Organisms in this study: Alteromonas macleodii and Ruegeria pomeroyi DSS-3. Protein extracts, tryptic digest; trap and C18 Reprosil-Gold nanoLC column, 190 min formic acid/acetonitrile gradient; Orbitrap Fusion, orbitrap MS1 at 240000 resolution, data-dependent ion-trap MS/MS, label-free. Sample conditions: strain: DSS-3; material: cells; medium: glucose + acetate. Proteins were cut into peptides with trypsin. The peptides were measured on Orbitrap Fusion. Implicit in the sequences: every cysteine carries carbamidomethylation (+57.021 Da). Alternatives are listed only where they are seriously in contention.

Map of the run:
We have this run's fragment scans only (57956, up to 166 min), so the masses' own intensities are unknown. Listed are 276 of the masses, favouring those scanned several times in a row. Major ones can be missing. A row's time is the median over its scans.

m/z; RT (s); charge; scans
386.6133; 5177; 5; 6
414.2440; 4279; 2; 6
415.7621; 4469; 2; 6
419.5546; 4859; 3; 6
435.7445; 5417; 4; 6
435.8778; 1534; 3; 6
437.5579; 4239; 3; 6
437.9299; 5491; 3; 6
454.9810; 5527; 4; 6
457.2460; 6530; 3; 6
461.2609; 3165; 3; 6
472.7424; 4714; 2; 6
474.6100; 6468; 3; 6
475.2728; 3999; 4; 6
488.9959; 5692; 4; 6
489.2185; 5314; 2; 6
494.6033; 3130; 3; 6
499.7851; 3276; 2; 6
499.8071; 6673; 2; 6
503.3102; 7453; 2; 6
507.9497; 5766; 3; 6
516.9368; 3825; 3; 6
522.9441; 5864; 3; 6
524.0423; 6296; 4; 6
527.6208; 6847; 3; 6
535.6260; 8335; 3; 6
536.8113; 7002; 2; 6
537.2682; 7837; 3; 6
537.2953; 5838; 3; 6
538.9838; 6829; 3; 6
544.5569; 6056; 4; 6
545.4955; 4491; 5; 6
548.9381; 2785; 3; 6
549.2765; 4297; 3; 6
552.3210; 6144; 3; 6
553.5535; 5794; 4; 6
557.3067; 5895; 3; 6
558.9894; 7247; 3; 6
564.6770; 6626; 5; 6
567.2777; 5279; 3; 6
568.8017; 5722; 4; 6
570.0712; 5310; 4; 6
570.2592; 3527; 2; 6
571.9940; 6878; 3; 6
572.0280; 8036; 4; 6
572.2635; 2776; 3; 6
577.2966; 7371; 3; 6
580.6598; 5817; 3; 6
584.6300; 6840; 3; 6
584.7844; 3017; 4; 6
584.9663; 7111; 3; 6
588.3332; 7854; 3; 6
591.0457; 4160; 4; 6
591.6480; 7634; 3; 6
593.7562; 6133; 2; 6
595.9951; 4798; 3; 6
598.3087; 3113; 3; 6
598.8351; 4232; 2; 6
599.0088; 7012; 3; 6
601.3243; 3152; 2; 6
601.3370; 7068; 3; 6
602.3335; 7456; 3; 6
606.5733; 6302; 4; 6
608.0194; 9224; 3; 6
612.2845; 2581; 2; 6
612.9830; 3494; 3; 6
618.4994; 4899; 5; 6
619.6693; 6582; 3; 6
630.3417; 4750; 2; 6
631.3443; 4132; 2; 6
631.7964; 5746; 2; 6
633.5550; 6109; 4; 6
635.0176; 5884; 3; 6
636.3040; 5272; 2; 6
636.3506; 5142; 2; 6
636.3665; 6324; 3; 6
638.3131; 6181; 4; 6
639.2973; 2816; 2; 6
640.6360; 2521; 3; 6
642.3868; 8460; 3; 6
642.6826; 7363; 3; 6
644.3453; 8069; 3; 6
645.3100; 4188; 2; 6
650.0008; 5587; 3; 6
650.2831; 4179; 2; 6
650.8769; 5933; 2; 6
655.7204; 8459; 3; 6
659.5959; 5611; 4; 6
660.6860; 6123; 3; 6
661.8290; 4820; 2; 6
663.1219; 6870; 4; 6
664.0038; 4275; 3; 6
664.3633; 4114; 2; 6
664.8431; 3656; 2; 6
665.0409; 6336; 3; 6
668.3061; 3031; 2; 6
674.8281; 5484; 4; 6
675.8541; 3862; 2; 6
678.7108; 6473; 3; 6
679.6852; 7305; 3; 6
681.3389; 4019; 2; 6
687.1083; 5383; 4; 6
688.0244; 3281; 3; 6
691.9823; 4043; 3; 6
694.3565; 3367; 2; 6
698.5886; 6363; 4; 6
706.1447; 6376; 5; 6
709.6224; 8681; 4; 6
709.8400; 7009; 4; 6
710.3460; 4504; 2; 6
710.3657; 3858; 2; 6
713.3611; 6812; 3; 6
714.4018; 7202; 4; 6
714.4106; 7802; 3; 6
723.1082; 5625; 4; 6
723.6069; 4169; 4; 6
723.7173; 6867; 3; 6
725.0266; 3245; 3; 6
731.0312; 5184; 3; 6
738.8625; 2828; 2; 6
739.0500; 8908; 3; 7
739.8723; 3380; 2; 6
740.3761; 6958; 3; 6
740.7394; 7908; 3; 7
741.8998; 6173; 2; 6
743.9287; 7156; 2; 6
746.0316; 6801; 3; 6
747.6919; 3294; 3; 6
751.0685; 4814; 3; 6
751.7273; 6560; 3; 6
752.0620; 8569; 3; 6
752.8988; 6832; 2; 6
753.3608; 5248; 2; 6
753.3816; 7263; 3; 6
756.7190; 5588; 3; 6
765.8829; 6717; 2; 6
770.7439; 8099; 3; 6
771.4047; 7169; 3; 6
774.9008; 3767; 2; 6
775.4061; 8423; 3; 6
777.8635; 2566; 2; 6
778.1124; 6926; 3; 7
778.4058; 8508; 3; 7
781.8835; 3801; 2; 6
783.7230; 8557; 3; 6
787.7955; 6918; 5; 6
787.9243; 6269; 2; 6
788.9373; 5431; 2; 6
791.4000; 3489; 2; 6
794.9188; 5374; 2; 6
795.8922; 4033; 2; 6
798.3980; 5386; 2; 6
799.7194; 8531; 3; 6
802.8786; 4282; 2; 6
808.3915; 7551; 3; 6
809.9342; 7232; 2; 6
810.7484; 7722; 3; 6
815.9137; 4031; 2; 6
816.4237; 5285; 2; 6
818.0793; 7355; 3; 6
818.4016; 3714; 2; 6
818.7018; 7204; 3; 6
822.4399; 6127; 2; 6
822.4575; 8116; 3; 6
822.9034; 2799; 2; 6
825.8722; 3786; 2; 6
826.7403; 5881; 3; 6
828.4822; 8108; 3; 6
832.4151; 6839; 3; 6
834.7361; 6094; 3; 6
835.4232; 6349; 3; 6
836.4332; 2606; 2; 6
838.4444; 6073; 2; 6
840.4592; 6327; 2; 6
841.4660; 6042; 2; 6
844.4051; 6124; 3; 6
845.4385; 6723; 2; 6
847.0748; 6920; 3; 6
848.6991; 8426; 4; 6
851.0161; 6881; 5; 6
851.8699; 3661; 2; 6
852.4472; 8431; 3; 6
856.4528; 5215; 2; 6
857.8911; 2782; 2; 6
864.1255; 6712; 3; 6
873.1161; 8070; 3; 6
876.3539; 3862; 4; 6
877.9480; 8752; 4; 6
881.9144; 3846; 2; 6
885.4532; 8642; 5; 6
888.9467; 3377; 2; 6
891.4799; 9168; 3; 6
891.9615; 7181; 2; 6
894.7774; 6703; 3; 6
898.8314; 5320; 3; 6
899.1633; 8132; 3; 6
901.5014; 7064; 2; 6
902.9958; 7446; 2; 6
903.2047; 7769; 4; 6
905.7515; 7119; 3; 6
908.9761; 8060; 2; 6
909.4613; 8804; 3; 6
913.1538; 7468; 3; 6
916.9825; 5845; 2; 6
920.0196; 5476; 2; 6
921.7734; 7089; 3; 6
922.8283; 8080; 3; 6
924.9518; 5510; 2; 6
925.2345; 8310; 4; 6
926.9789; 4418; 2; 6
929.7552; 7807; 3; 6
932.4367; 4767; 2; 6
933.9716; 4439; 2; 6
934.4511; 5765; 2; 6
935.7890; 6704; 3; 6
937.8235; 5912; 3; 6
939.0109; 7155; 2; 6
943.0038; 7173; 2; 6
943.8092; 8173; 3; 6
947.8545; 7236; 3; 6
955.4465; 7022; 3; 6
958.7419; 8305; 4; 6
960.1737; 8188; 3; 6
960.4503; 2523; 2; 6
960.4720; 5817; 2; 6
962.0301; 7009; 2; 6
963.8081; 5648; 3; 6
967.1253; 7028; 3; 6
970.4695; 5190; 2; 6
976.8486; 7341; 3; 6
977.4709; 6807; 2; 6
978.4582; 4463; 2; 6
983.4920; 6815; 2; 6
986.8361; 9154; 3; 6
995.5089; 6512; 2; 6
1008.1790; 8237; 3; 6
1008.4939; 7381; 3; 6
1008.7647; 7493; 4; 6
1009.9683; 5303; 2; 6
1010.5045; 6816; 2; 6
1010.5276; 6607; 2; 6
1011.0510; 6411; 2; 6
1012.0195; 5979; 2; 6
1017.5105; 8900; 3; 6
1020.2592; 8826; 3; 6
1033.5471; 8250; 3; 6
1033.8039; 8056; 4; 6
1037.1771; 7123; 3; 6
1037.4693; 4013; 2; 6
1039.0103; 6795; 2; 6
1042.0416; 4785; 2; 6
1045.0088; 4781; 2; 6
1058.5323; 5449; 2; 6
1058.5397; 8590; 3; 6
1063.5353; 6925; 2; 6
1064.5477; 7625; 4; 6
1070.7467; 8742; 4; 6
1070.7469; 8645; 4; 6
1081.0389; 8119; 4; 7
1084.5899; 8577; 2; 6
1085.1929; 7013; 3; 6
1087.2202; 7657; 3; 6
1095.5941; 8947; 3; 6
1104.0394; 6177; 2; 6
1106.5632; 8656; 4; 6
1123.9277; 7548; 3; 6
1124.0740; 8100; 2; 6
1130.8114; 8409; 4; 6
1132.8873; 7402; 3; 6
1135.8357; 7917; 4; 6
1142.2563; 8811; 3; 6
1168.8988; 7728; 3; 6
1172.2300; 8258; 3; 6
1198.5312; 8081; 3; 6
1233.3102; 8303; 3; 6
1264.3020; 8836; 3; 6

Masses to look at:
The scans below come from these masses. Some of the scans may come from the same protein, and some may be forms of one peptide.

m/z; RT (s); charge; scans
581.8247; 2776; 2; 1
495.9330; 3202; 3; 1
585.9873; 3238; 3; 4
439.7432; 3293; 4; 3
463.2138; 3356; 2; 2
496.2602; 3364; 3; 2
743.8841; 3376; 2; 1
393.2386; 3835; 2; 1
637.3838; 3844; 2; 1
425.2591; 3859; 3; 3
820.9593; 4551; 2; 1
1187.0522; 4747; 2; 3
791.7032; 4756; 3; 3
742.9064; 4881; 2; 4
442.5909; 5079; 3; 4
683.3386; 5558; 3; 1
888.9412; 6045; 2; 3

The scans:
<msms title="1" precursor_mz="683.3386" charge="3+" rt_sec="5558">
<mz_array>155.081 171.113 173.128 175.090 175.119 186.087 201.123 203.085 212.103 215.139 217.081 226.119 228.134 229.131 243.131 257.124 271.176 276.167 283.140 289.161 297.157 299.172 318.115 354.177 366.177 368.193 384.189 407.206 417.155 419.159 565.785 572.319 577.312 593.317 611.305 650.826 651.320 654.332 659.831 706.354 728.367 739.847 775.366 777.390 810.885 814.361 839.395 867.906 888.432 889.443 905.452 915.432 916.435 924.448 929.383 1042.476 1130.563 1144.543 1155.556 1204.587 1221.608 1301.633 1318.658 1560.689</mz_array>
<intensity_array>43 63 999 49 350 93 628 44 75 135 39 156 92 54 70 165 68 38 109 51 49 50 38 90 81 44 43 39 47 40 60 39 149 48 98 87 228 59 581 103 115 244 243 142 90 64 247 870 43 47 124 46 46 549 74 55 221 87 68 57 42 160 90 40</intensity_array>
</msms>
First choice: TVIGGAACPPSMIAEFRDR
Match probability: 0.98
Assigned peaks: [(171.113, "internal IG"), (173.128, "a(2)"), (175.119, "y(1)"), (186.087, "internal GGA"), (201.123, "b(2)"), (228.134, "internal IGG"), (257.124, "internal GGAA"), (299.172, "internal IGGA"), (593.317, "y(4)"), (611.305, "y(10)^2"), (650.826, "y(11)-H2O^2"), (651.320, "y(11)-NH3^2"), (659.831, "y(11)^2"), (739.847, "y(12)^2"), (775.366, "y(13)^2"), (810.885, "y(14)^2"), (839.395, "y(15)^2"), (867.906, "y(16)^2"), (1204.587, "y(10)-NH3"), (1221.608, "y(10)"), (1301.633, "y(11)-NH3"), (1318.658, "y(11)")]

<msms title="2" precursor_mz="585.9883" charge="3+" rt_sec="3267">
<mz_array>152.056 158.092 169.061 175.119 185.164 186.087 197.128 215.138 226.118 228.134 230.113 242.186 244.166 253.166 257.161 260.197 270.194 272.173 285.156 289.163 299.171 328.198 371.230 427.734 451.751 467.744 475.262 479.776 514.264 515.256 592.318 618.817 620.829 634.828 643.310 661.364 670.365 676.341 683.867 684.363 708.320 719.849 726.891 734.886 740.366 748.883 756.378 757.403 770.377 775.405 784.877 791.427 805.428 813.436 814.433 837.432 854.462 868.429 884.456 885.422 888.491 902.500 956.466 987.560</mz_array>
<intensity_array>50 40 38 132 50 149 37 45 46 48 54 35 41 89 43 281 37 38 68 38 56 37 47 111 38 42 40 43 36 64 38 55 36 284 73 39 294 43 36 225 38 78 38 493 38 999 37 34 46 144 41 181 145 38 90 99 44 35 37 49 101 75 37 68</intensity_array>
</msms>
First choice: LRENQGRPPYGVELK
Match probability: 0.90
Assigned peaks: [(242.186, "y(2)-H2O"), (253.166, "b(2)-NH3"), (260.197, "y(2)"), (270.194, "b(2)"), (371.230, "y(3)-H2O"), (427.734, "b(7)^2"), (451.751, "y(8)^2"), (467.744, "b(8)-NH3^2"), (514.264, "internal PPYGV"), (634.828, "b(11)^2"), (643.310, "internal PPYGVE"), (670.365, "y(12)-H2O^2"), (684.363, "b(12)^2"), (734.886, "y(13)-H2O^2"), (740.366, "b(13)-NH3^2"), (748.883, "b(13)^2"), (805.428, "b(14)^2"), (837.432, "b(7)-NH3"), (854.462, "b(7)"), (902.500, "y(8)")]
Looks chimeric with: GQVINSVSVGGR, 2+, precursor 586.82. Ions: y(1) 175.119, b(2) 186.087, b(3) 285.156, y(3) 289.163, y(5) 475.262, y(7) 661.364, y(8) 775.405, y(9) 888.491, y(10) 987.560

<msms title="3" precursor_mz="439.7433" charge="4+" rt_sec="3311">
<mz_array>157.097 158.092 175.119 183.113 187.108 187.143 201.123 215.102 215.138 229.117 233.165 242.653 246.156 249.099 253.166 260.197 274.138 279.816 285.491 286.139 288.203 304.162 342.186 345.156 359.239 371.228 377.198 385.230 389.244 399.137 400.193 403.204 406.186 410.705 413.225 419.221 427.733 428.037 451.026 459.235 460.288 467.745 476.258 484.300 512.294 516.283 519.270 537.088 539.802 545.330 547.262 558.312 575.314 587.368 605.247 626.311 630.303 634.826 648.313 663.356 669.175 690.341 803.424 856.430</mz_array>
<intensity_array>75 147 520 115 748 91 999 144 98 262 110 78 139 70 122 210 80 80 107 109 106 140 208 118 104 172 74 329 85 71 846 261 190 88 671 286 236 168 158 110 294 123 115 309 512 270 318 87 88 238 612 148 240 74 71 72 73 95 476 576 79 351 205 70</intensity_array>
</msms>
The same neutral mass as scan 2, in a different charge state. Recurring here: that scan's b(7)^2, b(11)^2 and y(2).
First choice: LRENQGRPPYGVELK
Match probability: 0.90
Assigned peaks: [(253.166, "b(2)-NH3"), (260.197, "y(2)"), (285.491, "b(7)^3"), (371.228, "y(3)-H2O"), (389.244, "y(3)"), (419.221, "b(7)-NH3^2"), (427.733, "b(7)^2"), (467.745, "b(8)-NH3^2"), (476.258, "b(8)^2"), (545.330, "y(5)"), (558.312, "y(10)^2"), (626.311, "b(11)-NH3^2"), (634.826, "b(11)^2")]
Looks chimeric with: RGQAVLDDTALR, 3+, precursor 438.91. Ions: y(1) 175.119, y(2) 288.203, b(3) 342.186, y(3) 359.239, b(4) 413.225, y(4) 460.288, b(5) 512.294, y(5) 575.314, y(6) 690.341, y(7) 803.424

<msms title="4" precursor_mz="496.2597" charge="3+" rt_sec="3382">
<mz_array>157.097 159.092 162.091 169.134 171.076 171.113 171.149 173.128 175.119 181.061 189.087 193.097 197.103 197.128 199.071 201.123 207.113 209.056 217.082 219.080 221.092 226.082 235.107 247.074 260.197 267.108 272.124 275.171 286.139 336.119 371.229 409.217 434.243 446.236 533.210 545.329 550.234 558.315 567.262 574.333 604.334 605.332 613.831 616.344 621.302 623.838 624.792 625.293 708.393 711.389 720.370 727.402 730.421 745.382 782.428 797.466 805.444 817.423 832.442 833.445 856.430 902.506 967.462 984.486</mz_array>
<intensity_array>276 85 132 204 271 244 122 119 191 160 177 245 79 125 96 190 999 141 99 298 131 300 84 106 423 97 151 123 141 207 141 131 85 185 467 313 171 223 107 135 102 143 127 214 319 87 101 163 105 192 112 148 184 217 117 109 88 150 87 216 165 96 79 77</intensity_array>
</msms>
Relative to scan 3, the neutral mass is about 269.19 Da lighter. The peaks in common include that scan's y(2), y(5) and y(10)^2.
First choice: ENQGRPPYGVELK
Match probability: 0.99
Assigned peaks: [(226.082, "b(2)-H2O"), (260.197, "y(2)"), (371.229, "y(3)-H2O"), (545.329, "y(5)"), (558.315, "y(10)^2"), (567.262, "b(5)-H2O"), (613.831, "y(11)-NH3^2"), (708.393, "y(6)"), (805.444, "y(7)"), (902.506, "y(8)")]
Looks chimeric with: GVDLTVEAGK, 2+, precursor 494.77. Ions: b(2) 157.097, b(3) 272.124, y(3) 275.171, y(6) 604.334, y(8) 832.442

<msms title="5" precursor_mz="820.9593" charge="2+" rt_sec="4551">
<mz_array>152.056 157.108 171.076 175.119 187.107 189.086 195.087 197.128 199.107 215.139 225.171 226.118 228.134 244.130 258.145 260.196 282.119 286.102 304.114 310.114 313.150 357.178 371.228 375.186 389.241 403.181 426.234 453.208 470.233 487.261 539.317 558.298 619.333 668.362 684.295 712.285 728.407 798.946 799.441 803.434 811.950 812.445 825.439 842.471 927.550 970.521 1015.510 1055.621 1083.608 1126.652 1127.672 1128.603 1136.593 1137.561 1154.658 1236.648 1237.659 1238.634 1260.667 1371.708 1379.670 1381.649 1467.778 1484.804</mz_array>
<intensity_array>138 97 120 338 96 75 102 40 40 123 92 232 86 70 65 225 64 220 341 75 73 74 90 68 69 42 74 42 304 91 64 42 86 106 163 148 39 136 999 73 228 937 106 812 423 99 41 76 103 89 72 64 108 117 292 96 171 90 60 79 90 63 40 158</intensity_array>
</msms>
First choice: RLGSVLTDAGLAPQSR
Match probability: 0.99
Assigned peaks: [(157.108, "y(1)-H2O"), (175.119, "y(1)"), (187.107, "internal SV"), (197.128, "internal LT-H2O"), (215.139, "internal LT"), (226.118, "internal PQ"), (244.130, "internal GSV"), (258.145, "internal LGS"), (313.150, "internal PQS"), (357.178, "internal DAGL"), (470.233, "y(4)-NH3"), (487.261, "y(4)"), (558.298, "y(5)"), (728.407, "y(7)"), (799.441, "y(8)"), (811.950, "p-H2O^2"), (812.445, "p-NH3^2"), (825.439, "b(8)-NH3"), (842.471, "b(8)"), (970.521, "b(10)"), (1015.510, "y(10)"), (1055.621, "a(11)"), (1083.608, "b(11)"), (1126.652, "a(12)"), (1128.603, "y(11)"), (1154.658, "b(12)"), (1371.708, "y(14)"), (1467.778, "y(15)-NH3"), (1484.804, "y(15)")]

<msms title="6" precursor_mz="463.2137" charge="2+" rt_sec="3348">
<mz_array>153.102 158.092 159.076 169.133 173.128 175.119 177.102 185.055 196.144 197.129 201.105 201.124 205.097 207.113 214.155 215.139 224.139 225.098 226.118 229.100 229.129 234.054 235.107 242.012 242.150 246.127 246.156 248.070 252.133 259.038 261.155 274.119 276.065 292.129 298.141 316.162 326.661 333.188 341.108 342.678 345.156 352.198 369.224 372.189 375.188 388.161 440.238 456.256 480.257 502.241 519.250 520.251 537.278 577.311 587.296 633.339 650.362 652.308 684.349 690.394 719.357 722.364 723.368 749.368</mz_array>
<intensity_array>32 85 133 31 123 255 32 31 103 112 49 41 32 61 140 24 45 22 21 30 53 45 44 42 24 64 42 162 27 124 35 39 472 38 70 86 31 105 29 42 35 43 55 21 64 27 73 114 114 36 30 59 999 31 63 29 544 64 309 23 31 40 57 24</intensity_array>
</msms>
First choice: DCIGFSAR
Match probability: 0.99
Assigned peaks: [(158.092, "y(1)-NH3"), (159.076, "internal SA"), (175.119, "y(1)"), (177.102, "internal GF-CO"), (205.097, "internal GF"), (207.113, "internal FS-CO"), (229.129, "y(2)-NH3"), (235.107, "internal FS"), (246.156, "y(2)"), (248.070, "a(2)"), (274.119, "internal GFS-H2O"), (276.065, "b(2)"), (292.129, "internal GFS"), (316.162, "y(3)-NH3"), (333.188, "y(3)"), (480.257, "y(4)"), (520.251, "y(5)-NH3"), (537.278, "y(5)"), (633.339, "y(6)-NH3"), (650.362, "y(6)")]
Looks chimeric with: QLPMSPPR, 2+, precursor 463.25. Ions: b(2) 242.150, y(3) 369.224, y(4) 456.256, y(5) 587.296, y(6) 684.349

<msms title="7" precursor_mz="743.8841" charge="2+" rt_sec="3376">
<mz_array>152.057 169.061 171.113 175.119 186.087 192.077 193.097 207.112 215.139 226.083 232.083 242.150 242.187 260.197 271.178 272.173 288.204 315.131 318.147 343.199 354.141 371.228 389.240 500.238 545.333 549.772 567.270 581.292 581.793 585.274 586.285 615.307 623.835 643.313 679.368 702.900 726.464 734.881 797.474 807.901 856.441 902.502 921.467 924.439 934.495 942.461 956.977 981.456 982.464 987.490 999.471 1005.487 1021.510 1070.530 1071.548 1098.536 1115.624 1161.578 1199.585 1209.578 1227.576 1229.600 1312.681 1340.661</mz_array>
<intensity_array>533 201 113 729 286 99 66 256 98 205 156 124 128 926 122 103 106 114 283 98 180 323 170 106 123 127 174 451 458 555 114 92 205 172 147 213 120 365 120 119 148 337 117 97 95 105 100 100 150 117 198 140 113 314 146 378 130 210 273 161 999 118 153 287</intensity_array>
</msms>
The same neutral mass as scan 4, in a different charge state and at about the same time. Recurring here: that scan's y(2), y(5) and y(8).
First choice: ENQGRPPYGVELK
Match probability: 0.99
Assigned peaks: [(186.087, "internal QG"), (226.083, "b(2)-H2O"), (242.187, "y(2)-H2O"), (260.197, "y(2)"), (318.147, "internal PYG"), (354.141, "b(3)-H2O"), (371.228, "y(3)-H2O"), (389.240, "y(3)"), (500.238, "b(9)^2"), (545.333, "y(5)"), (549.772, "b(10)^2"), (567.270, "b(5)-H2O"), (585.274, "b(5)"), (643.313, "internal PPYGVE"), (679.368, "y(12)^2"), (734.881, "p-H2O^2"), (902.502, "y(8)"), (924.439, "b(8)-H2O"), (981.456, "b(9)-H2O"), (999.471, "b(9)"), (1098.536, "b(10)"), (1115.624, "y(10)"), (1199.585, "a(11)"), (1209.578, "b(11)-H2O"), (1227.576, "b(11)"), (1340.661, "b(12)")]

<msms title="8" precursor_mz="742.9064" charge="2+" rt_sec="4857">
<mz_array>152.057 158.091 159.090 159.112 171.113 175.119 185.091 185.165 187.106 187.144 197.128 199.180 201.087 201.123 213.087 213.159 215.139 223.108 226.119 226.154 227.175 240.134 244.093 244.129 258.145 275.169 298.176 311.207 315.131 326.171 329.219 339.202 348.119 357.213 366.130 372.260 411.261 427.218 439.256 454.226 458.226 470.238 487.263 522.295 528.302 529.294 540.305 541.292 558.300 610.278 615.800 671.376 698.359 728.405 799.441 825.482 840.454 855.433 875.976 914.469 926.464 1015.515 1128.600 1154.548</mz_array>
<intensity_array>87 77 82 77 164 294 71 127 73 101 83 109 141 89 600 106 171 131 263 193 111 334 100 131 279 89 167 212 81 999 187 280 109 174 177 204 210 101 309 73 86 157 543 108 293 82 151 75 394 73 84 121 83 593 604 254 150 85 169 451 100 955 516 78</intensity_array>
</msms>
Relative to scan 5, this peptide measures about 156.11 Da lighter. The peaks in common include that scan's y(1), y(4), y(5), y(7), y(8), y(10) and y(11).
First choice: LGSVLTDAGLAPQSR
Match probability: 0.99
Assigned peaks: [(158.091, "y(1)-NH3"), (159.112, "internal SV-CO"), (171.113, "b(2)"), (175.119, "y(1)"), (185.165, "internal VL-CO"), (187.106, "internal SV"), (187.144, "internal LT-CO"), (197.128, "internal LT-H2O"), (213.159, "internal VL"), (215.139, "internal LT"), (226.119, "internal PQ"), (240.134, "b(3)-H2O"), (244.093, "internal DAG"), (244.129, "internal GSV"), (258.145, "b(3)"), (329.219, "a(4)"), (339.202, "b(4)-H2O"), (357.213, "b(4)"), (470.238, "y(4)-NH3"), (487.263, "y(4)"), (558.300, "y(5)"), (728.405, "y(7)"), (799.441, "y(8)"), (914.469, "y(9)"), (1015.515, "y(10)"), (1128.600, "y(11)")]

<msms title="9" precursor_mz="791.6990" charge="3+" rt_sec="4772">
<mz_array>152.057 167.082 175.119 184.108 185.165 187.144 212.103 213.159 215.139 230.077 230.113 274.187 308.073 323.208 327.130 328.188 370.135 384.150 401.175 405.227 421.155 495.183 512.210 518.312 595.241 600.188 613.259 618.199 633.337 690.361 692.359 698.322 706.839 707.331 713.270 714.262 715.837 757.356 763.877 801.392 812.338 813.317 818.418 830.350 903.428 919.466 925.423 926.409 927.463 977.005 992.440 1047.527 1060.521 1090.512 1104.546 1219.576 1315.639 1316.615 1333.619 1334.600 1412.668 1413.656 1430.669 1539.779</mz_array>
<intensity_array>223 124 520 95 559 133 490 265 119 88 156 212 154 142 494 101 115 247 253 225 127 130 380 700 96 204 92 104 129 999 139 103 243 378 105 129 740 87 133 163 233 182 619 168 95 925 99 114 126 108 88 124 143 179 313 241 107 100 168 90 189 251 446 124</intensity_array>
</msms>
First choice: IVDDDGNTLPNDGQTQGDLMVR
Match probability: 0.90
Assigned peaks: [(175.119, "y(1)"), (184.108, "internal PN-CO"), (185.165, "a(2)"), (187.144, "internal TL-CO"), (212.103, "internal PN"), (213.159, "b(2)"), (215.139, "internal TL"), (230.077, "internal ND"), (230.113, "internal QT"), (274.187, "y(2)"), (327.130, "internal PND"), (328.188, "b(3)"), (384.150, "internal PNDG"), (405.227, "y(3)"), (512.210, "internal PNDGQ"), (518.312, "y(4)"), (613.259, "internal PNDGQT"), (633.337, "y(5)"), (690.361, "y(6)"), (706.839, "y(13)-H2O^2"), (707.331, "y(13)-NH3^2"), (715.837, "y(13)^2"), (801.392, "y(7)-NH3"), (812.338, "b(8)-H2O"), (813.317, "b(8)-NH3"), (818.418, "y(7)"), (830.350, "b(8)"), (919.466, "y(8)"), (925.423, "b(9)-H2O"), (926.409, "b(9)-NH3"), (1047.527, "y(9)"), (1104.546, "y(10)"), (1219.576, "y(11)"), (1333.619, "y(12)"), (1412.668, "y(13)-H2O"), (1413.656, "y(13)-NH3"), (1430.669, "y(13)")]

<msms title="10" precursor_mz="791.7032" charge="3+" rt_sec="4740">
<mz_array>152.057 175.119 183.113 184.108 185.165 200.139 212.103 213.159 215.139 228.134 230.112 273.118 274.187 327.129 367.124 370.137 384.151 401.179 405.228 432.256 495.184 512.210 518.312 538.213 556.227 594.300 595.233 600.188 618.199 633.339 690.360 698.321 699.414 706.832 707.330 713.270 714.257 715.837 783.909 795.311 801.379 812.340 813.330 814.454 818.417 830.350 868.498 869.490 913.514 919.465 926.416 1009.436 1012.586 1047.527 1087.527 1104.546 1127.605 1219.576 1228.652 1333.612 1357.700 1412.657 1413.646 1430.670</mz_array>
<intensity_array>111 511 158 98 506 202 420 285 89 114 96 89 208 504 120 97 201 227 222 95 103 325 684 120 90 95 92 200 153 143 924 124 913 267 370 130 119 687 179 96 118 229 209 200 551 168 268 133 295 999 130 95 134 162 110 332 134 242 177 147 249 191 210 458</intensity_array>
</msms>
The same precursor as scan 9. Recurring here: scan 9's y(7), y(8), y(9), y(10), y(11), y(12), y(13) and y(13)^2.
First choice: IVDDDGNTLPNDGQTQGDLMVR
Match probability: 0.99
Assigned peaks: [(175.119, "y(1)"), (184.108, "internal PN-CO"), (185.165, "a(2)"), (212.103, "internal PN"), (213.159, "b(2)"), (215.139, "internal TL"), (230.112, "internal QT"), (273.118, "internal GNT"), (274.187, "y(2)"), (327.129, "internal PND"), (384.151, "internal PNDG"), (405.228, "y(3)"), (512.210, "internal PNDGQ"), (518.312, "y(4)"), (633.339, "y(5)"), (690.360, "y(6)"), (706.832, "y(13)-H2O^2"), (707.330, "y(13)-NH3^2"), (715.837, "y(13)^2"), (812.340, "b(8)-H2O"), (813.330, "b(8)-NH3"), (818.417, "y(7)"), (830.350, "b(8)"), (919.465, "y(8)"), (926.416, "b(9)-NH3"), (1047.527, "y(9)"), (1087.527, "y(10)-NH3"), (1104.546, "y(10)"), (1219.576, "y(11)"), (1333.612, "y(12)"), (1412.657, "y(13)-H2O"), (1413.646, "y(13)-NH3"), (1430.670, "y(13)")]

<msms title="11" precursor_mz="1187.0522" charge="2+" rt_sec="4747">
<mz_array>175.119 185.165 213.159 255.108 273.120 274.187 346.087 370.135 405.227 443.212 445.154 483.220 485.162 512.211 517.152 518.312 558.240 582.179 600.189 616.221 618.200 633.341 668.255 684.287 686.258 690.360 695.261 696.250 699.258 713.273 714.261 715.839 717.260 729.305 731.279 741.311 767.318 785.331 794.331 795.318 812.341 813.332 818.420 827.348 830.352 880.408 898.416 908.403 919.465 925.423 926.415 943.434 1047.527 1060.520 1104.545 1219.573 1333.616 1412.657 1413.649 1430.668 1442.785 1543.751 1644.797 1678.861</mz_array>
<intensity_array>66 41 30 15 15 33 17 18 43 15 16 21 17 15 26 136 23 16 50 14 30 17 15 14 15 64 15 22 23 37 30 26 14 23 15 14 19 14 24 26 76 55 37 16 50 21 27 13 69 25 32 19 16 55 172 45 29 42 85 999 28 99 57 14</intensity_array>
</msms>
The same neutral mass as scan 10, in a different charge state and at about the same time. Recurring here: scan 10's y(7), y(8), y(9), y(10), y(11), y(12), y(13) and y(13)^2.
First choice: IVDDDGNTLPNDGQTQGDLMVR
Match probability: 0.99
Assigned peaks: [(175.119, "y(1)"), (185.165, "a(2)"), (213.159, "b(2)"), (255.108, "internal GNT-H2O"), (273.120, "internal GNT"), (274.187, "y(2)"), (346.087, "internal DDD"), (405.227, "y(3)"), (443.212, "b(4)"), (445.154, "internal VDDD"), (512.211, "internal PNDGQ"), (518.312, "y(4)"), (558.240, "b(5)"), (633.341, "y(5)"), (690.360, "y(6)"), (715.839, "y(13)^2"), (729.305, "b(7)"), (812.341, "b(8)-H2O"), (813.332, "b(8)-NH3"), (818.420, "y(7)"), (830.352, "b(8)"), (919.465, "y(8)"), (925.423, "b(9)-H2O"), (926.415, "b(9)-NH3"), (943.434, "b(9)"), (1047.527, "y(9)"), (1104.545, "y(10)"), (1219.573, "y(11)"), (1333.616, "y(12)"), (1412.657, "y(13)-H2O"), (1413.649, "y(13)-NH3"), (1430.668, "y(13)"), (1543.751, "y(14)"), (1644.797, "y(15)")]

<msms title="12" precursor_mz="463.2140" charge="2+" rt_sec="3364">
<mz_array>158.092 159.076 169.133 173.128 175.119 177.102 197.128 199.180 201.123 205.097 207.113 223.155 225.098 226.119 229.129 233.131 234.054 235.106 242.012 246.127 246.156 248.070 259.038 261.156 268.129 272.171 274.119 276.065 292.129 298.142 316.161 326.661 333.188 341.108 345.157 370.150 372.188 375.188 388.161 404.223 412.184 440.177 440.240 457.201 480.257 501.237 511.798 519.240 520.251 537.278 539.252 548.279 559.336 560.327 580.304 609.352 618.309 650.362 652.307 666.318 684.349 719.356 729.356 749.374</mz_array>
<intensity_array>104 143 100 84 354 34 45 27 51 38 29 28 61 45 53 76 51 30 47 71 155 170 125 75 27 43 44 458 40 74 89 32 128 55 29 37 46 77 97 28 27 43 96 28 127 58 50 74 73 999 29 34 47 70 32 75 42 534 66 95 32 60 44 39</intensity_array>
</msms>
The same precursor as scan 6 and at about the same time. The peaks in common include scan 6's b(2), y(1), y(2), y(3), y(4), y(5) and y(6).
First choice: DCIGFSAR
Match probability: 0.99
Assigned peaks: [(158.092, "y(1)-NH3"), (159.076, "internal SA"), (175.119, "y(1)"), (177.102, "internal GF-CO"), (205.097, "internal GF"), (207.113, "internal FS-CO"), (229.129, "y(2)-NH3"), (235.106, "internal FS"), (246.156, "y(2)"), (248.070, "a(2)"), (274.119, "internal GFS-H2O"), (276.065, "b(2)"), (292.129, "internal GFS"), (316.161, "y(3)-NH3"), (333.188, "y(3)"), (480.257, "y(4)"), (520.251, "y(5)-NH3"), (537.278, "y(5)"), (650.362, "y(6)")]

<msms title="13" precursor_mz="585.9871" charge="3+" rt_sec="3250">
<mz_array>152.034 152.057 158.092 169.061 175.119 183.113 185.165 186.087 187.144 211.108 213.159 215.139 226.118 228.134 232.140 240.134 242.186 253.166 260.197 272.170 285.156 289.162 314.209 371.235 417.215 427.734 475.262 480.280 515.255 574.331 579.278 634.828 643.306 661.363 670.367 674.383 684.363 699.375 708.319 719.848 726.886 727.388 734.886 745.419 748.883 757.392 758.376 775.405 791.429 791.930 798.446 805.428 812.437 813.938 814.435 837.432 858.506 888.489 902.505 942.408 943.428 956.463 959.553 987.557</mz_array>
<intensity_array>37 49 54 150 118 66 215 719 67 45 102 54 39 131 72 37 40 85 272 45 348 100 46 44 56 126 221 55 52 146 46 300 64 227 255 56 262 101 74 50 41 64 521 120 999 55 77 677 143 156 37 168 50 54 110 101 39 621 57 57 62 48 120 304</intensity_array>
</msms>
The same precursor as scan 2 and at about the same time. Recurring here: that scan's b(7)^2, b(11)^2, b(12)^2, b(13)^2, b(14)^2, y(2) and y(8).
First choice: LRENQGRPPYGVELK
Match probability: 0.90
Assigned peaks: [(242.186, "y(2)-H2O"), (253.166, "b(2)-NH3"), (260.197, "y(2)"), (417.215, "internal PYGV"), (427.734, "b(7)^2"), (634.828, "b(11)^2"), (643.306, "internal PPYGVE"), (684.363, "b(12)^2"), (734.886, "y(13)-H2O^2"), (748.883, "b(13)^2"), (805.428, "b(14)^2"), (837.432, "b(7)-NH3"), (902.505, "y(8)")]
Looks chimeric with: GQVINSVSVGGR, 2+, precursor 586.82. Ions: y(1) 175.119, b(2) 186.087, y(2) 232.140, b(3) 285.156, y(3) 289.162, y(5) 475.262, y(6) 574.331, y(7) 661.363, y(8) 775.405, y(9) 888.489, y(10) 987.557

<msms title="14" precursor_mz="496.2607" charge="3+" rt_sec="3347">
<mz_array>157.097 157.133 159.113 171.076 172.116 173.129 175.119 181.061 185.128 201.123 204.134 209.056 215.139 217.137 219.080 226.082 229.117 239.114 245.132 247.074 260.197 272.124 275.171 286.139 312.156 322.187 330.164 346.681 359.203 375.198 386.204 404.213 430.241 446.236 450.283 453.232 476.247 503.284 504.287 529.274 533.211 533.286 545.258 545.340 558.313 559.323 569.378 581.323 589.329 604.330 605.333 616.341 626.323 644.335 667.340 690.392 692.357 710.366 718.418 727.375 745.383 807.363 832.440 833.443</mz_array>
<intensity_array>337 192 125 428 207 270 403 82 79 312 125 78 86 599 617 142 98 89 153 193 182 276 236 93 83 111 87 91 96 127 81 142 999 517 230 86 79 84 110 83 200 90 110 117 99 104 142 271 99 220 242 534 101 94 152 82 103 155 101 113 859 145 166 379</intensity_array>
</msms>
Same precursor as scan 4. Shared peaks include scan 4's y(2), y(5) and y(10)^2.
First choice: ENQGRPPYGVELK
Match probability: 0.90
Assigned peaks: [(226.082, "b(2)-H2O"), (260.197, "y(2)"), (545.340, "y(5)"), (558.313, "y(10)^2"), (690.392, "y(6)-H2O")]
Looks chimeric with: GVDLTVEAGK, 2+, precursor 494.77. Ions: b(2) 157.097, y(2) 204.134, b(3) 272.124, y(3) 275.171, y(4) 404.213, y(5) 503.284, y(6) 604.330, y(8) 832.440

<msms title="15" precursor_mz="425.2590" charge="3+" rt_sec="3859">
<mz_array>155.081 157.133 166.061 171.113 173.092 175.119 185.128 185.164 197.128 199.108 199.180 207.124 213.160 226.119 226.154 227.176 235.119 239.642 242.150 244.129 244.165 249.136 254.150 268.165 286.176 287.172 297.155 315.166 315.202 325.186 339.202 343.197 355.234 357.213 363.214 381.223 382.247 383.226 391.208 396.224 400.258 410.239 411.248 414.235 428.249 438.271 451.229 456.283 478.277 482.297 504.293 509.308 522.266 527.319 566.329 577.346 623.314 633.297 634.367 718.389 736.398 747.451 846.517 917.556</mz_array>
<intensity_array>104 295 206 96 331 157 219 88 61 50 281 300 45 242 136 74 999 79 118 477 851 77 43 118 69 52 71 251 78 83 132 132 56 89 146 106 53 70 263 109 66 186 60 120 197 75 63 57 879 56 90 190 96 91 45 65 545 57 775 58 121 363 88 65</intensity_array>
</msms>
First choice: LATAAVIGVPHPK
Match probability: 0.99
Assigned peaks: [(155.081, "internal AT-H2O"), (157.133, "a(2)"), (171.113, "internal AV"), (173.092, "internal AT"), (185.128, "b(2)"), (185.164, "internal VI-CO"), (197.128, "internal VP"), (207.124, "internal PH-CO"), (213.160, "internal VI"), (226.119, "internal ATA-H2O"), (226.154, "y(2)-H2O"), (235.119, "internal PH"), (239.642, "y(4)^2"), (242.150, "internal AAV"), (244.129, "internal ATA"), (244.165, "y(2)"), (254.150, "internal GVP"), (268.165, "b(3)-H2O"), (286.176, "b(3)"), (315.166, "internal ATAA"), (339.202, "b(4)-H2O"), (343.197, "internal TAAV"), (355.234, "internal AAVI"), (357.213, "b(4)"), (363.214, "y(3)-H2O"), (381.223, "y(3)"), (391.208, "internal GVPH"), (400.258, "a(5)"), (410.239, "b(5)-H2O"), (428.249, "b(5)"), (478.277, "y(4)"), (509.308, "b(6)-H2O"), (527.319, "b(6)"), (577.346, "y(5)"), (634.367, "y(6)"), (747.451, "y(7)"), (846.517, "y(8)"), (917.556, "y(9)")]

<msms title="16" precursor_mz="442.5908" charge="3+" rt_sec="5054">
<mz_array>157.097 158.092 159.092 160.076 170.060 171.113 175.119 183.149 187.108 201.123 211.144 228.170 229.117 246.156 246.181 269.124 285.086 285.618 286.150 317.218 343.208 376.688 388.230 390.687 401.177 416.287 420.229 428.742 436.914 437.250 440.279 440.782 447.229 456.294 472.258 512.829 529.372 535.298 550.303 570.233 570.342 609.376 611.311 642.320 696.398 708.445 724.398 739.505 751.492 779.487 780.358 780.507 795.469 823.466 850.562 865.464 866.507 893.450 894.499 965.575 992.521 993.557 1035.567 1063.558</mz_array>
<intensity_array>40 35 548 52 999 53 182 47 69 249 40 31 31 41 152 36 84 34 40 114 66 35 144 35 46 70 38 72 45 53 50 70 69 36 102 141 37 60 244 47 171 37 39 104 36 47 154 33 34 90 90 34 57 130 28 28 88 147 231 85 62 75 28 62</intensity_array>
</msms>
First choice: WDERPLLVAVK
Match probability: 0.99
Assigned peaks: [(159.092, "imm. W"), (228.170, "y(2)-H2O"), (246.181, "y(2)"), (285.618, "b(4)-NH3^2"), (317.218, "y(3)"), (390.687, "b(6)-NH3^2"), (401.177, "internal DER"), (416.287, "y(4)"), (436.914, "p-NH3^3"), (437.250, "p-NH3^3 isotope"), (447.229, "b(7)-NH3^2"), (512.829, "y(9)^2"), (529.372, "y(5)"), (570.233, "b(4)-NH3"), (570.342, "y(10)^2"), (739.505, "y(7)"), (893.450, "b(7)-NH3"), (992.521, "b(8)-NH3"), (1063.558, "b(9)-NH3")]

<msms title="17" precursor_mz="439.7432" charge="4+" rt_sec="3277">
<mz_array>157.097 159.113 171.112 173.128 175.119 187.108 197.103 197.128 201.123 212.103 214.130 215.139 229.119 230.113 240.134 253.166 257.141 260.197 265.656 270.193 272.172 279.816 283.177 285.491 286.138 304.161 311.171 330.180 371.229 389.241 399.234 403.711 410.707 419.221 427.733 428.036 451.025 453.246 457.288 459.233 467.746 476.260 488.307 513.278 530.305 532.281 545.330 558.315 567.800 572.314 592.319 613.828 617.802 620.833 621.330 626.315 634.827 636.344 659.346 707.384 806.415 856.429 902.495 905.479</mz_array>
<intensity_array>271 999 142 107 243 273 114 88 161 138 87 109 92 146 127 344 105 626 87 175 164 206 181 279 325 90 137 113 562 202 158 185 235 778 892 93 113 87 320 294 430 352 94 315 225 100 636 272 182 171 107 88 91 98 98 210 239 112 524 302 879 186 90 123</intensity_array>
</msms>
Same precursor as scan 3. Recurring here: that scan's b(7)^2, b(7)^3, b(8)^2, b(11)^2, y(2), y(3), y(5) and y(10)^2.
First choice: LRENQGRPPYGVELK
Match probability: 0.99
Assigned peaks: [(157.097, "internal GV"), (201.123, "internal VE-CO"), (214.130, "internal GR"), (229.119, "internal VE"), (253.166, "b(2)-NH3"), (257.141, "b(4)^2"), (260.197, "y(2)"), (270.193, "b(2)"), (285.491, "b(7)^3"), (286.138, "internal GVE"), (371.229, "y(3)-H2O"), (389.241, "y(3)"), (399.234, "b(3)"), (419.221, "b(7)-NH3^2"), (427.733, "b(7)^2"), (453.246, "y(12)^3"), (467.746, "b(8)-NH3^2"), (476.260, "b(8)^2"), (488.307, "y(4)"), (513.278, "b(4)"), (545.330, "y(5)"), (558.315, "y(10)^2"), (613.828, "y(11)-NH3^2"), (626.315, "b(11)-NH3^2"), (634.827, "b(11)^2"), (902.495, "y(8)")]

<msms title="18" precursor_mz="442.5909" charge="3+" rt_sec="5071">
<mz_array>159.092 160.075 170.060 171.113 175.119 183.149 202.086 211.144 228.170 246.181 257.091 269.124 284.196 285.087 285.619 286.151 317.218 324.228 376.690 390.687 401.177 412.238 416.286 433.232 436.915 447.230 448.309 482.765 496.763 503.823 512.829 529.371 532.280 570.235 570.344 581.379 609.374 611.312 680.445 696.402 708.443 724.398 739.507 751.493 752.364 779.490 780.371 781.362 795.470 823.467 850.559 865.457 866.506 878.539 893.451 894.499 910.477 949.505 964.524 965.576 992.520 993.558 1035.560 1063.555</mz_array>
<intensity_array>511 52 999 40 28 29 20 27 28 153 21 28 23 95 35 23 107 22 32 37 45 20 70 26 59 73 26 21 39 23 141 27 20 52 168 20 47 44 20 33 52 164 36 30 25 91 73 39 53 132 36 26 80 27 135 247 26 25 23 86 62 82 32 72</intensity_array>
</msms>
The same precursor as scan 16 and at about the same time. Shared peaks include that scan's y(2), y(3), y(4), y(5), y(7), y(9)^2 and y(10)^2.
First choice: WDERPLLVAVK
Match probability: 0.99
Assigned peaks: [(159.092, "imm. W"), (228.170, "y(2)-H2O"), (246.181, "y(2)"), (284.196, "internal LVA"), (285.619, "b(4)-NH3^2"), (317.218, "y(3)"), (324.228, "internal PLL"), (390.687, "b(6)-NH3^2"), (401.177, "internal DER"), (416.286, "y(4)"), (436.915, "p-NH3^3"), (447.230, "b(7)-NH3^2"), (448.309, "y(8)^2"), (496.763, "b(8)-NH3^2"), (503.823, "y(9)-H2O^2"), (512.829, "y(9)^2"), (529.371, "y(5)"), (532.280, "b(9)-NH3^2"), (570.235, "b(4)-NH3"), (570.344, "y(10)^2"), (739.507, "y(7)"), (780.371, "b(6)-NH3"), (893.451, "b(7)-NH3"), (910.477, "b(7)"), (992.520, "b(8)-NH3"), (1063.555, "b(9)-NH3")]

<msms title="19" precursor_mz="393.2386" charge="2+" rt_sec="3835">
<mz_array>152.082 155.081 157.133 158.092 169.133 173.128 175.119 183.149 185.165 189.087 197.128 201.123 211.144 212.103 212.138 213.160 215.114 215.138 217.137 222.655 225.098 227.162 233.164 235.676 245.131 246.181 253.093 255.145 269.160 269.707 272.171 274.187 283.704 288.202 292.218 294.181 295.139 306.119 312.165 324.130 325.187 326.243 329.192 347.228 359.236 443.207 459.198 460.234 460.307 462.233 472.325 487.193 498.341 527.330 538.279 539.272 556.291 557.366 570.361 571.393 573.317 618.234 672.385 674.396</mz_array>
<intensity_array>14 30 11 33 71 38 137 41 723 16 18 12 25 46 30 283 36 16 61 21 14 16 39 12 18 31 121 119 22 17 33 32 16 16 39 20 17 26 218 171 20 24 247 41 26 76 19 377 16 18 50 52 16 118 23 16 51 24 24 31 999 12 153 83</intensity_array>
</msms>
First choice: LVLMGPR
Match probability: 0.99
Assigned peaks: [(155.081, "internal GP"), (158.092, "y(1)-NH3"), (175.119, "y(1)"), (185.165, "a(2)"), (213.160, "b(2)"), (217.137, "internal LM-CO"), (245.131, "internal LM"), (255.145, "y(2)-NH3"), (272.171, "y(2)"), (312.165, "y(3)-NH3"), (326.243, "b(3)"), (329.192, "y(3)"), (443.207, "y(4)-NH3"), (460.234, "y(4)"), (556.291, "y(5)-NH3"), (573.317, "y(5)"), (672.385, "y(6)")]

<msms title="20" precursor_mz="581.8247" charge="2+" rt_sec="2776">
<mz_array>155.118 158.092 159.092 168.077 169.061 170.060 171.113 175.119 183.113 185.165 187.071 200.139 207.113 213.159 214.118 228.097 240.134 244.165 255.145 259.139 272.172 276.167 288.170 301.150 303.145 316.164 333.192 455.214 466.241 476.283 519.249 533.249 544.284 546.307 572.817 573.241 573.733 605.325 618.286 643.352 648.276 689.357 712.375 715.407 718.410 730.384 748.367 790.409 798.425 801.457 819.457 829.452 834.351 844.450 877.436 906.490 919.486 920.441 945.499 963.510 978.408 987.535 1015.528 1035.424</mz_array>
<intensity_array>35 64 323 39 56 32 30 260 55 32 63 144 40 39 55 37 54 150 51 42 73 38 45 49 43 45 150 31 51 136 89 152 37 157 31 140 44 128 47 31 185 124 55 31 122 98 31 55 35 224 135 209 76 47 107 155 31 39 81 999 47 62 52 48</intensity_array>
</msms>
First choice: AKGSTLESLTR
Match probability: 0.99
Assigned peaks: [(158.092, "y(1)-NH3"), (175.119, "y(1)"), (183.113, "b(2)-NH3"), (200.139, "b(2)"), (214.118, "b(5)-H2O^2"), (240.134, "b(3)-NH3"), (259.139, "y(2)-NH3"), (276.167, "y(2)"), (476.283, "y(4)"), (546.307, "y(10)^2"), (572.817, "p-H2O^2"), (605.325, "y(5)"), (718.410, "y(6)"), (819.457, "y(7)"), (906.490, "y(8)"), (945.499, "y(9)-H2O"), (963.510, "y(9)")]
Looks chimeric with: EGVSTGISAADR, 2+, precursor 581.79. Ions: b(2) 187.071, y(5) 519.249, y(7) 689.357, y(8) 790.409, y(9) 877.436

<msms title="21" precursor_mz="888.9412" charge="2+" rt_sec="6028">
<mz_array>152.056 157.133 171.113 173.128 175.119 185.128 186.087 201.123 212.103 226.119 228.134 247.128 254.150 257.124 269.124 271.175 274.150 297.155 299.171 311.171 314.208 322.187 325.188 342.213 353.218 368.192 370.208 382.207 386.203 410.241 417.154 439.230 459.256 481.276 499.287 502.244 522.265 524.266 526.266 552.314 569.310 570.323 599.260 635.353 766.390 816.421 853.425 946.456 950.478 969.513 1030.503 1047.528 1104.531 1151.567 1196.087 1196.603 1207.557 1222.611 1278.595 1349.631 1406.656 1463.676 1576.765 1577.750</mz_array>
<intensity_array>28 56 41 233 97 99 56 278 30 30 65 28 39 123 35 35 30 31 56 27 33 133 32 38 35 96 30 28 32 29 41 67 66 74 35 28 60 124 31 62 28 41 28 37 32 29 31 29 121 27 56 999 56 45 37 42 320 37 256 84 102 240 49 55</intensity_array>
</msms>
Against scan 1, the neutral mass is about 271.13 Da lighter. Shared peaks include scan 1's b(2) and y(1). Moved by the same mass, divided by the ion's charge: scan 1's y(4) to 322.187 (y(2) here), y(10) to 950.478 (y(8) here), y(11) to 1047.528 (y(9) here), y(11)^2 to 524.266 (y(9)^2 here).
First choice: TVIGGAACPPSMIAEFR
Match probability: 0.99
Assigned peaks: [(157.133, "internal IA-CO"), (171.113, "internal IG"), (173.128, "a(2)"), (175.119, "y(1)"), (185.128, "internal IA"), (186.087, "internal GGA"), (201.123, "b(2)"), (228.134, "internal IGG"), (257.124, "internal GGAA"), (299.171, "internal IGGA"), (314.208, "b(3)"), (322.187, "y(2)"), (353.218, "b(4)-H2O"), (410.241, "b(5)-H2O"), (481.276, "b(6)-H2O"), (499.287, "b(6)"), (522.265, "y(4)"), (524.266, "y(9)^2"), (526.266, "internal PPSMI"), (552.314, "b(7)-H2O"), (570.323, "b(7)"), (635.353, "y(5)"), (766.390, "y(6)"), (853.425, "y(7)"), (950.478, "y(8)"), (1030.503, "y(9)-NH3"), (1047.528, "y(9)"), (1207.557, "y(10)"), (1278.595, "y(11)"), (1349.631, "y(12)"), (1406.656, "y(13)"), (1463.676, "y(14)"), (1576.765, "y(15)")]

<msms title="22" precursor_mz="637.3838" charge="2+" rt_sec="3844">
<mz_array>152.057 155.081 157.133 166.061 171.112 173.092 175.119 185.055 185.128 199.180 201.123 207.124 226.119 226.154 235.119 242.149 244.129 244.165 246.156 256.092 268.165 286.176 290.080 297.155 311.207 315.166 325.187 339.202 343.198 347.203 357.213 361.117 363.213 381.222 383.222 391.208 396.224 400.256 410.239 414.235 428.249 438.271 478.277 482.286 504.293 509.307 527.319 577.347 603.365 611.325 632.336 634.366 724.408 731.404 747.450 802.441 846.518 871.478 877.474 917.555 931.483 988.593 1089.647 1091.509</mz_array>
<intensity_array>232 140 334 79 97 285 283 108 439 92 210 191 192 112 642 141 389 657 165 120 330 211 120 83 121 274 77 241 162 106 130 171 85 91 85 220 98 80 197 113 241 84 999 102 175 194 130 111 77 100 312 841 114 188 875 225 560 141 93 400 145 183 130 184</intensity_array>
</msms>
The same neutral mass as scan 15, in a different charge state and at about the same time. The peaks in common include that scan's y(2), y(3), y(4), y(5), y(6), y(7), y(8) and y(9).
First choice: LATAAVIGVPHPK
Match probability: 0.99
Assigned peaks: [(155.081, "internal AT-H2O"), (157.133, "a(2)"), (171.112, "internal AV"), (173.092, "internal AT"), (185.128, "b(2)"), (207.124, "internal PH-CO"), (226.119, "internal ATA-H2O"), (226.154, "y(2)-H2O"), (235.119, "internal PH"), (242.149, "internal AAV"), (244.129, "internal ATA"), (244.165, "y(2)"), (268.165, "b(3)-H2O"), (286.176, "b(3)"), (315.166, "internal ATAA"), (339.202, "b(4)-H2O"), (343.198, "internal TAAV"), (357.213, "b(4)"), (363.213, "y(3)-H2O"), (381.222, "y(3)"), (391.208, "internal GVPH"), (400.256, "a(5)"), (410.239, "b(5)-H2O"), (428.249, "b(5)"), (478.277, "y(4)"), (509.307, "b(6)-H2O"), (527.319, "b(6)"), (577.347, "y(5)"), (634.366, "y(6)"), (747.450, "y(7)"), (846.518, "y(8)"), (917.555, "y(9)"), (988.593, "y(10)"), (1089.647, "y(11)")]
Looks chimeric with: AICEAVGIDATR, 2+, precursor 638.32. Ions: y(1) 175.119, y(3) 347.203, y(6) 632.336, y(7) 731.404, y(8) 802.441, y(9) 931.483, y(10) 1091.509

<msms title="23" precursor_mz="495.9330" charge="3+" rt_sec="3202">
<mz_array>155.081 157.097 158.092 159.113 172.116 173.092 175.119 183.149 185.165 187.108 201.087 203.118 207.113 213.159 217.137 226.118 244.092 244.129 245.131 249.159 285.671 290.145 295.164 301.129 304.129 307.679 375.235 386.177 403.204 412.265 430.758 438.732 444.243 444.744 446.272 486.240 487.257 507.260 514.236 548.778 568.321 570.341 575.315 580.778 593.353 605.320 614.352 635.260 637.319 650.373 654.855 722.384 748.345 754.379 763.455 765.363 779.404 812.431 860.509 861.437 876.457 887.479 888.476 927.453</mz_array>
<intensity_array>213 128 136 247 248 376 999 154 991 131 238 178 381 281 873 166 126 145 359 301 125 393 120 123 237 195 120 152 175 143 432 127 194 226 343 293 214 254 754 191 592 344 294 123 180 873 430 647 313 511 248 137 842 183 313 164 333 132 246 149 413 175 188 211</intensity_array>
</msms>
First choice: LVLM[+15.9949]GPRDEAAAAR
Match probability: 0.90
Assigned peaks: [(158.092, "y(1)-NH3"), (175.119, "y(1)"), (185.165, "a(2)"), (213.159, "b(2)"), (507.260, "y(10)^2"), (548.778, "y(11)-CH4SO^2"), (580.778, "y(11)^2"), (605.320, "y(12)-CH4SO^2"), (637.319, "y(12)^2")]
Looks chimeric with: DRNQPPGFEATVR, 3+, precursor 496.25. Ions: y(3) 375.235, b(3) 386.177, y(4) 446.272, b(4) 514.236, y(5) 575.315, y(6) 722.384, b(7) 765.363, y(7) 779.404, y(8) 876.457

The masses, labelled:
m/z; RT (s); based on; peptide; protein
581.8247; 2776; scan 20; AKGSTLESLTR; dmdB
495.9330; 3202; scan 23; LVLM[+15.9949]GPRDEAAAAR; dmdB
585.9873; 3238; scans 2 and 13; LRENQGRPPYGVELK; dmdB
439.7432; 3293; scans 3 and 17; LRENQGRPPYGVELK; dmdB
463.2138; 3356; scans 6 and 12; DCIGFSAR; dmdB
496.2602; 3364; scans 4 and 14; ENQGRPPYGVELK; dmdB
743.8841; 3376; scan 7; ENQGRPPYGVELK; dmdB
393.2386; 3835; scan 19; LVLMGPR; dmdB
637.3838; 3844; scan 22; LATAAVIGVPHPK; dmdB
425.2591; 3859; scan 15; LATAAVIGVPHPK; dmdB
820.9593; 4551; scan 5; RLGSVLTDAGLAPQSR; dmdB
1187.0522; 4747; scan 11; IVDDDGNTLPNDGQTQGDLMVR; dmdB
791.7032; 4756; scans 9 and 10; IVDDDGNTLPNDGQTQGDLMVR; dmdB
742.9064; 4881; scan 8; LGSVLTDAGLAPQSR; dmdB
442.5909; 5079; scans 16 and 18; WDERPLLVAVK; dmdB
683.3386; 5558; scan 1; TVIGGAACPPSMIAEFRDR; dmdB
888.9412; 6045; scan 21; TVIGGAACPPSMIAEFR; dmdB

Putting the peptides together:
- Scans 1, 2, 3, 4, 5, 6, 7, 8, 9, 10, 11, 12, 13, 14, 15, 16, 17, 18, 19, 20, 21, 22 and 23: 13 peptides of 3-methylmercaptopropionyl-CoA ligase (dmdB, Q5LRT0). These scans cover residues 51-66, 138-151, 213-220, 288-317, 355-391 and 459-482 of its 539 residues.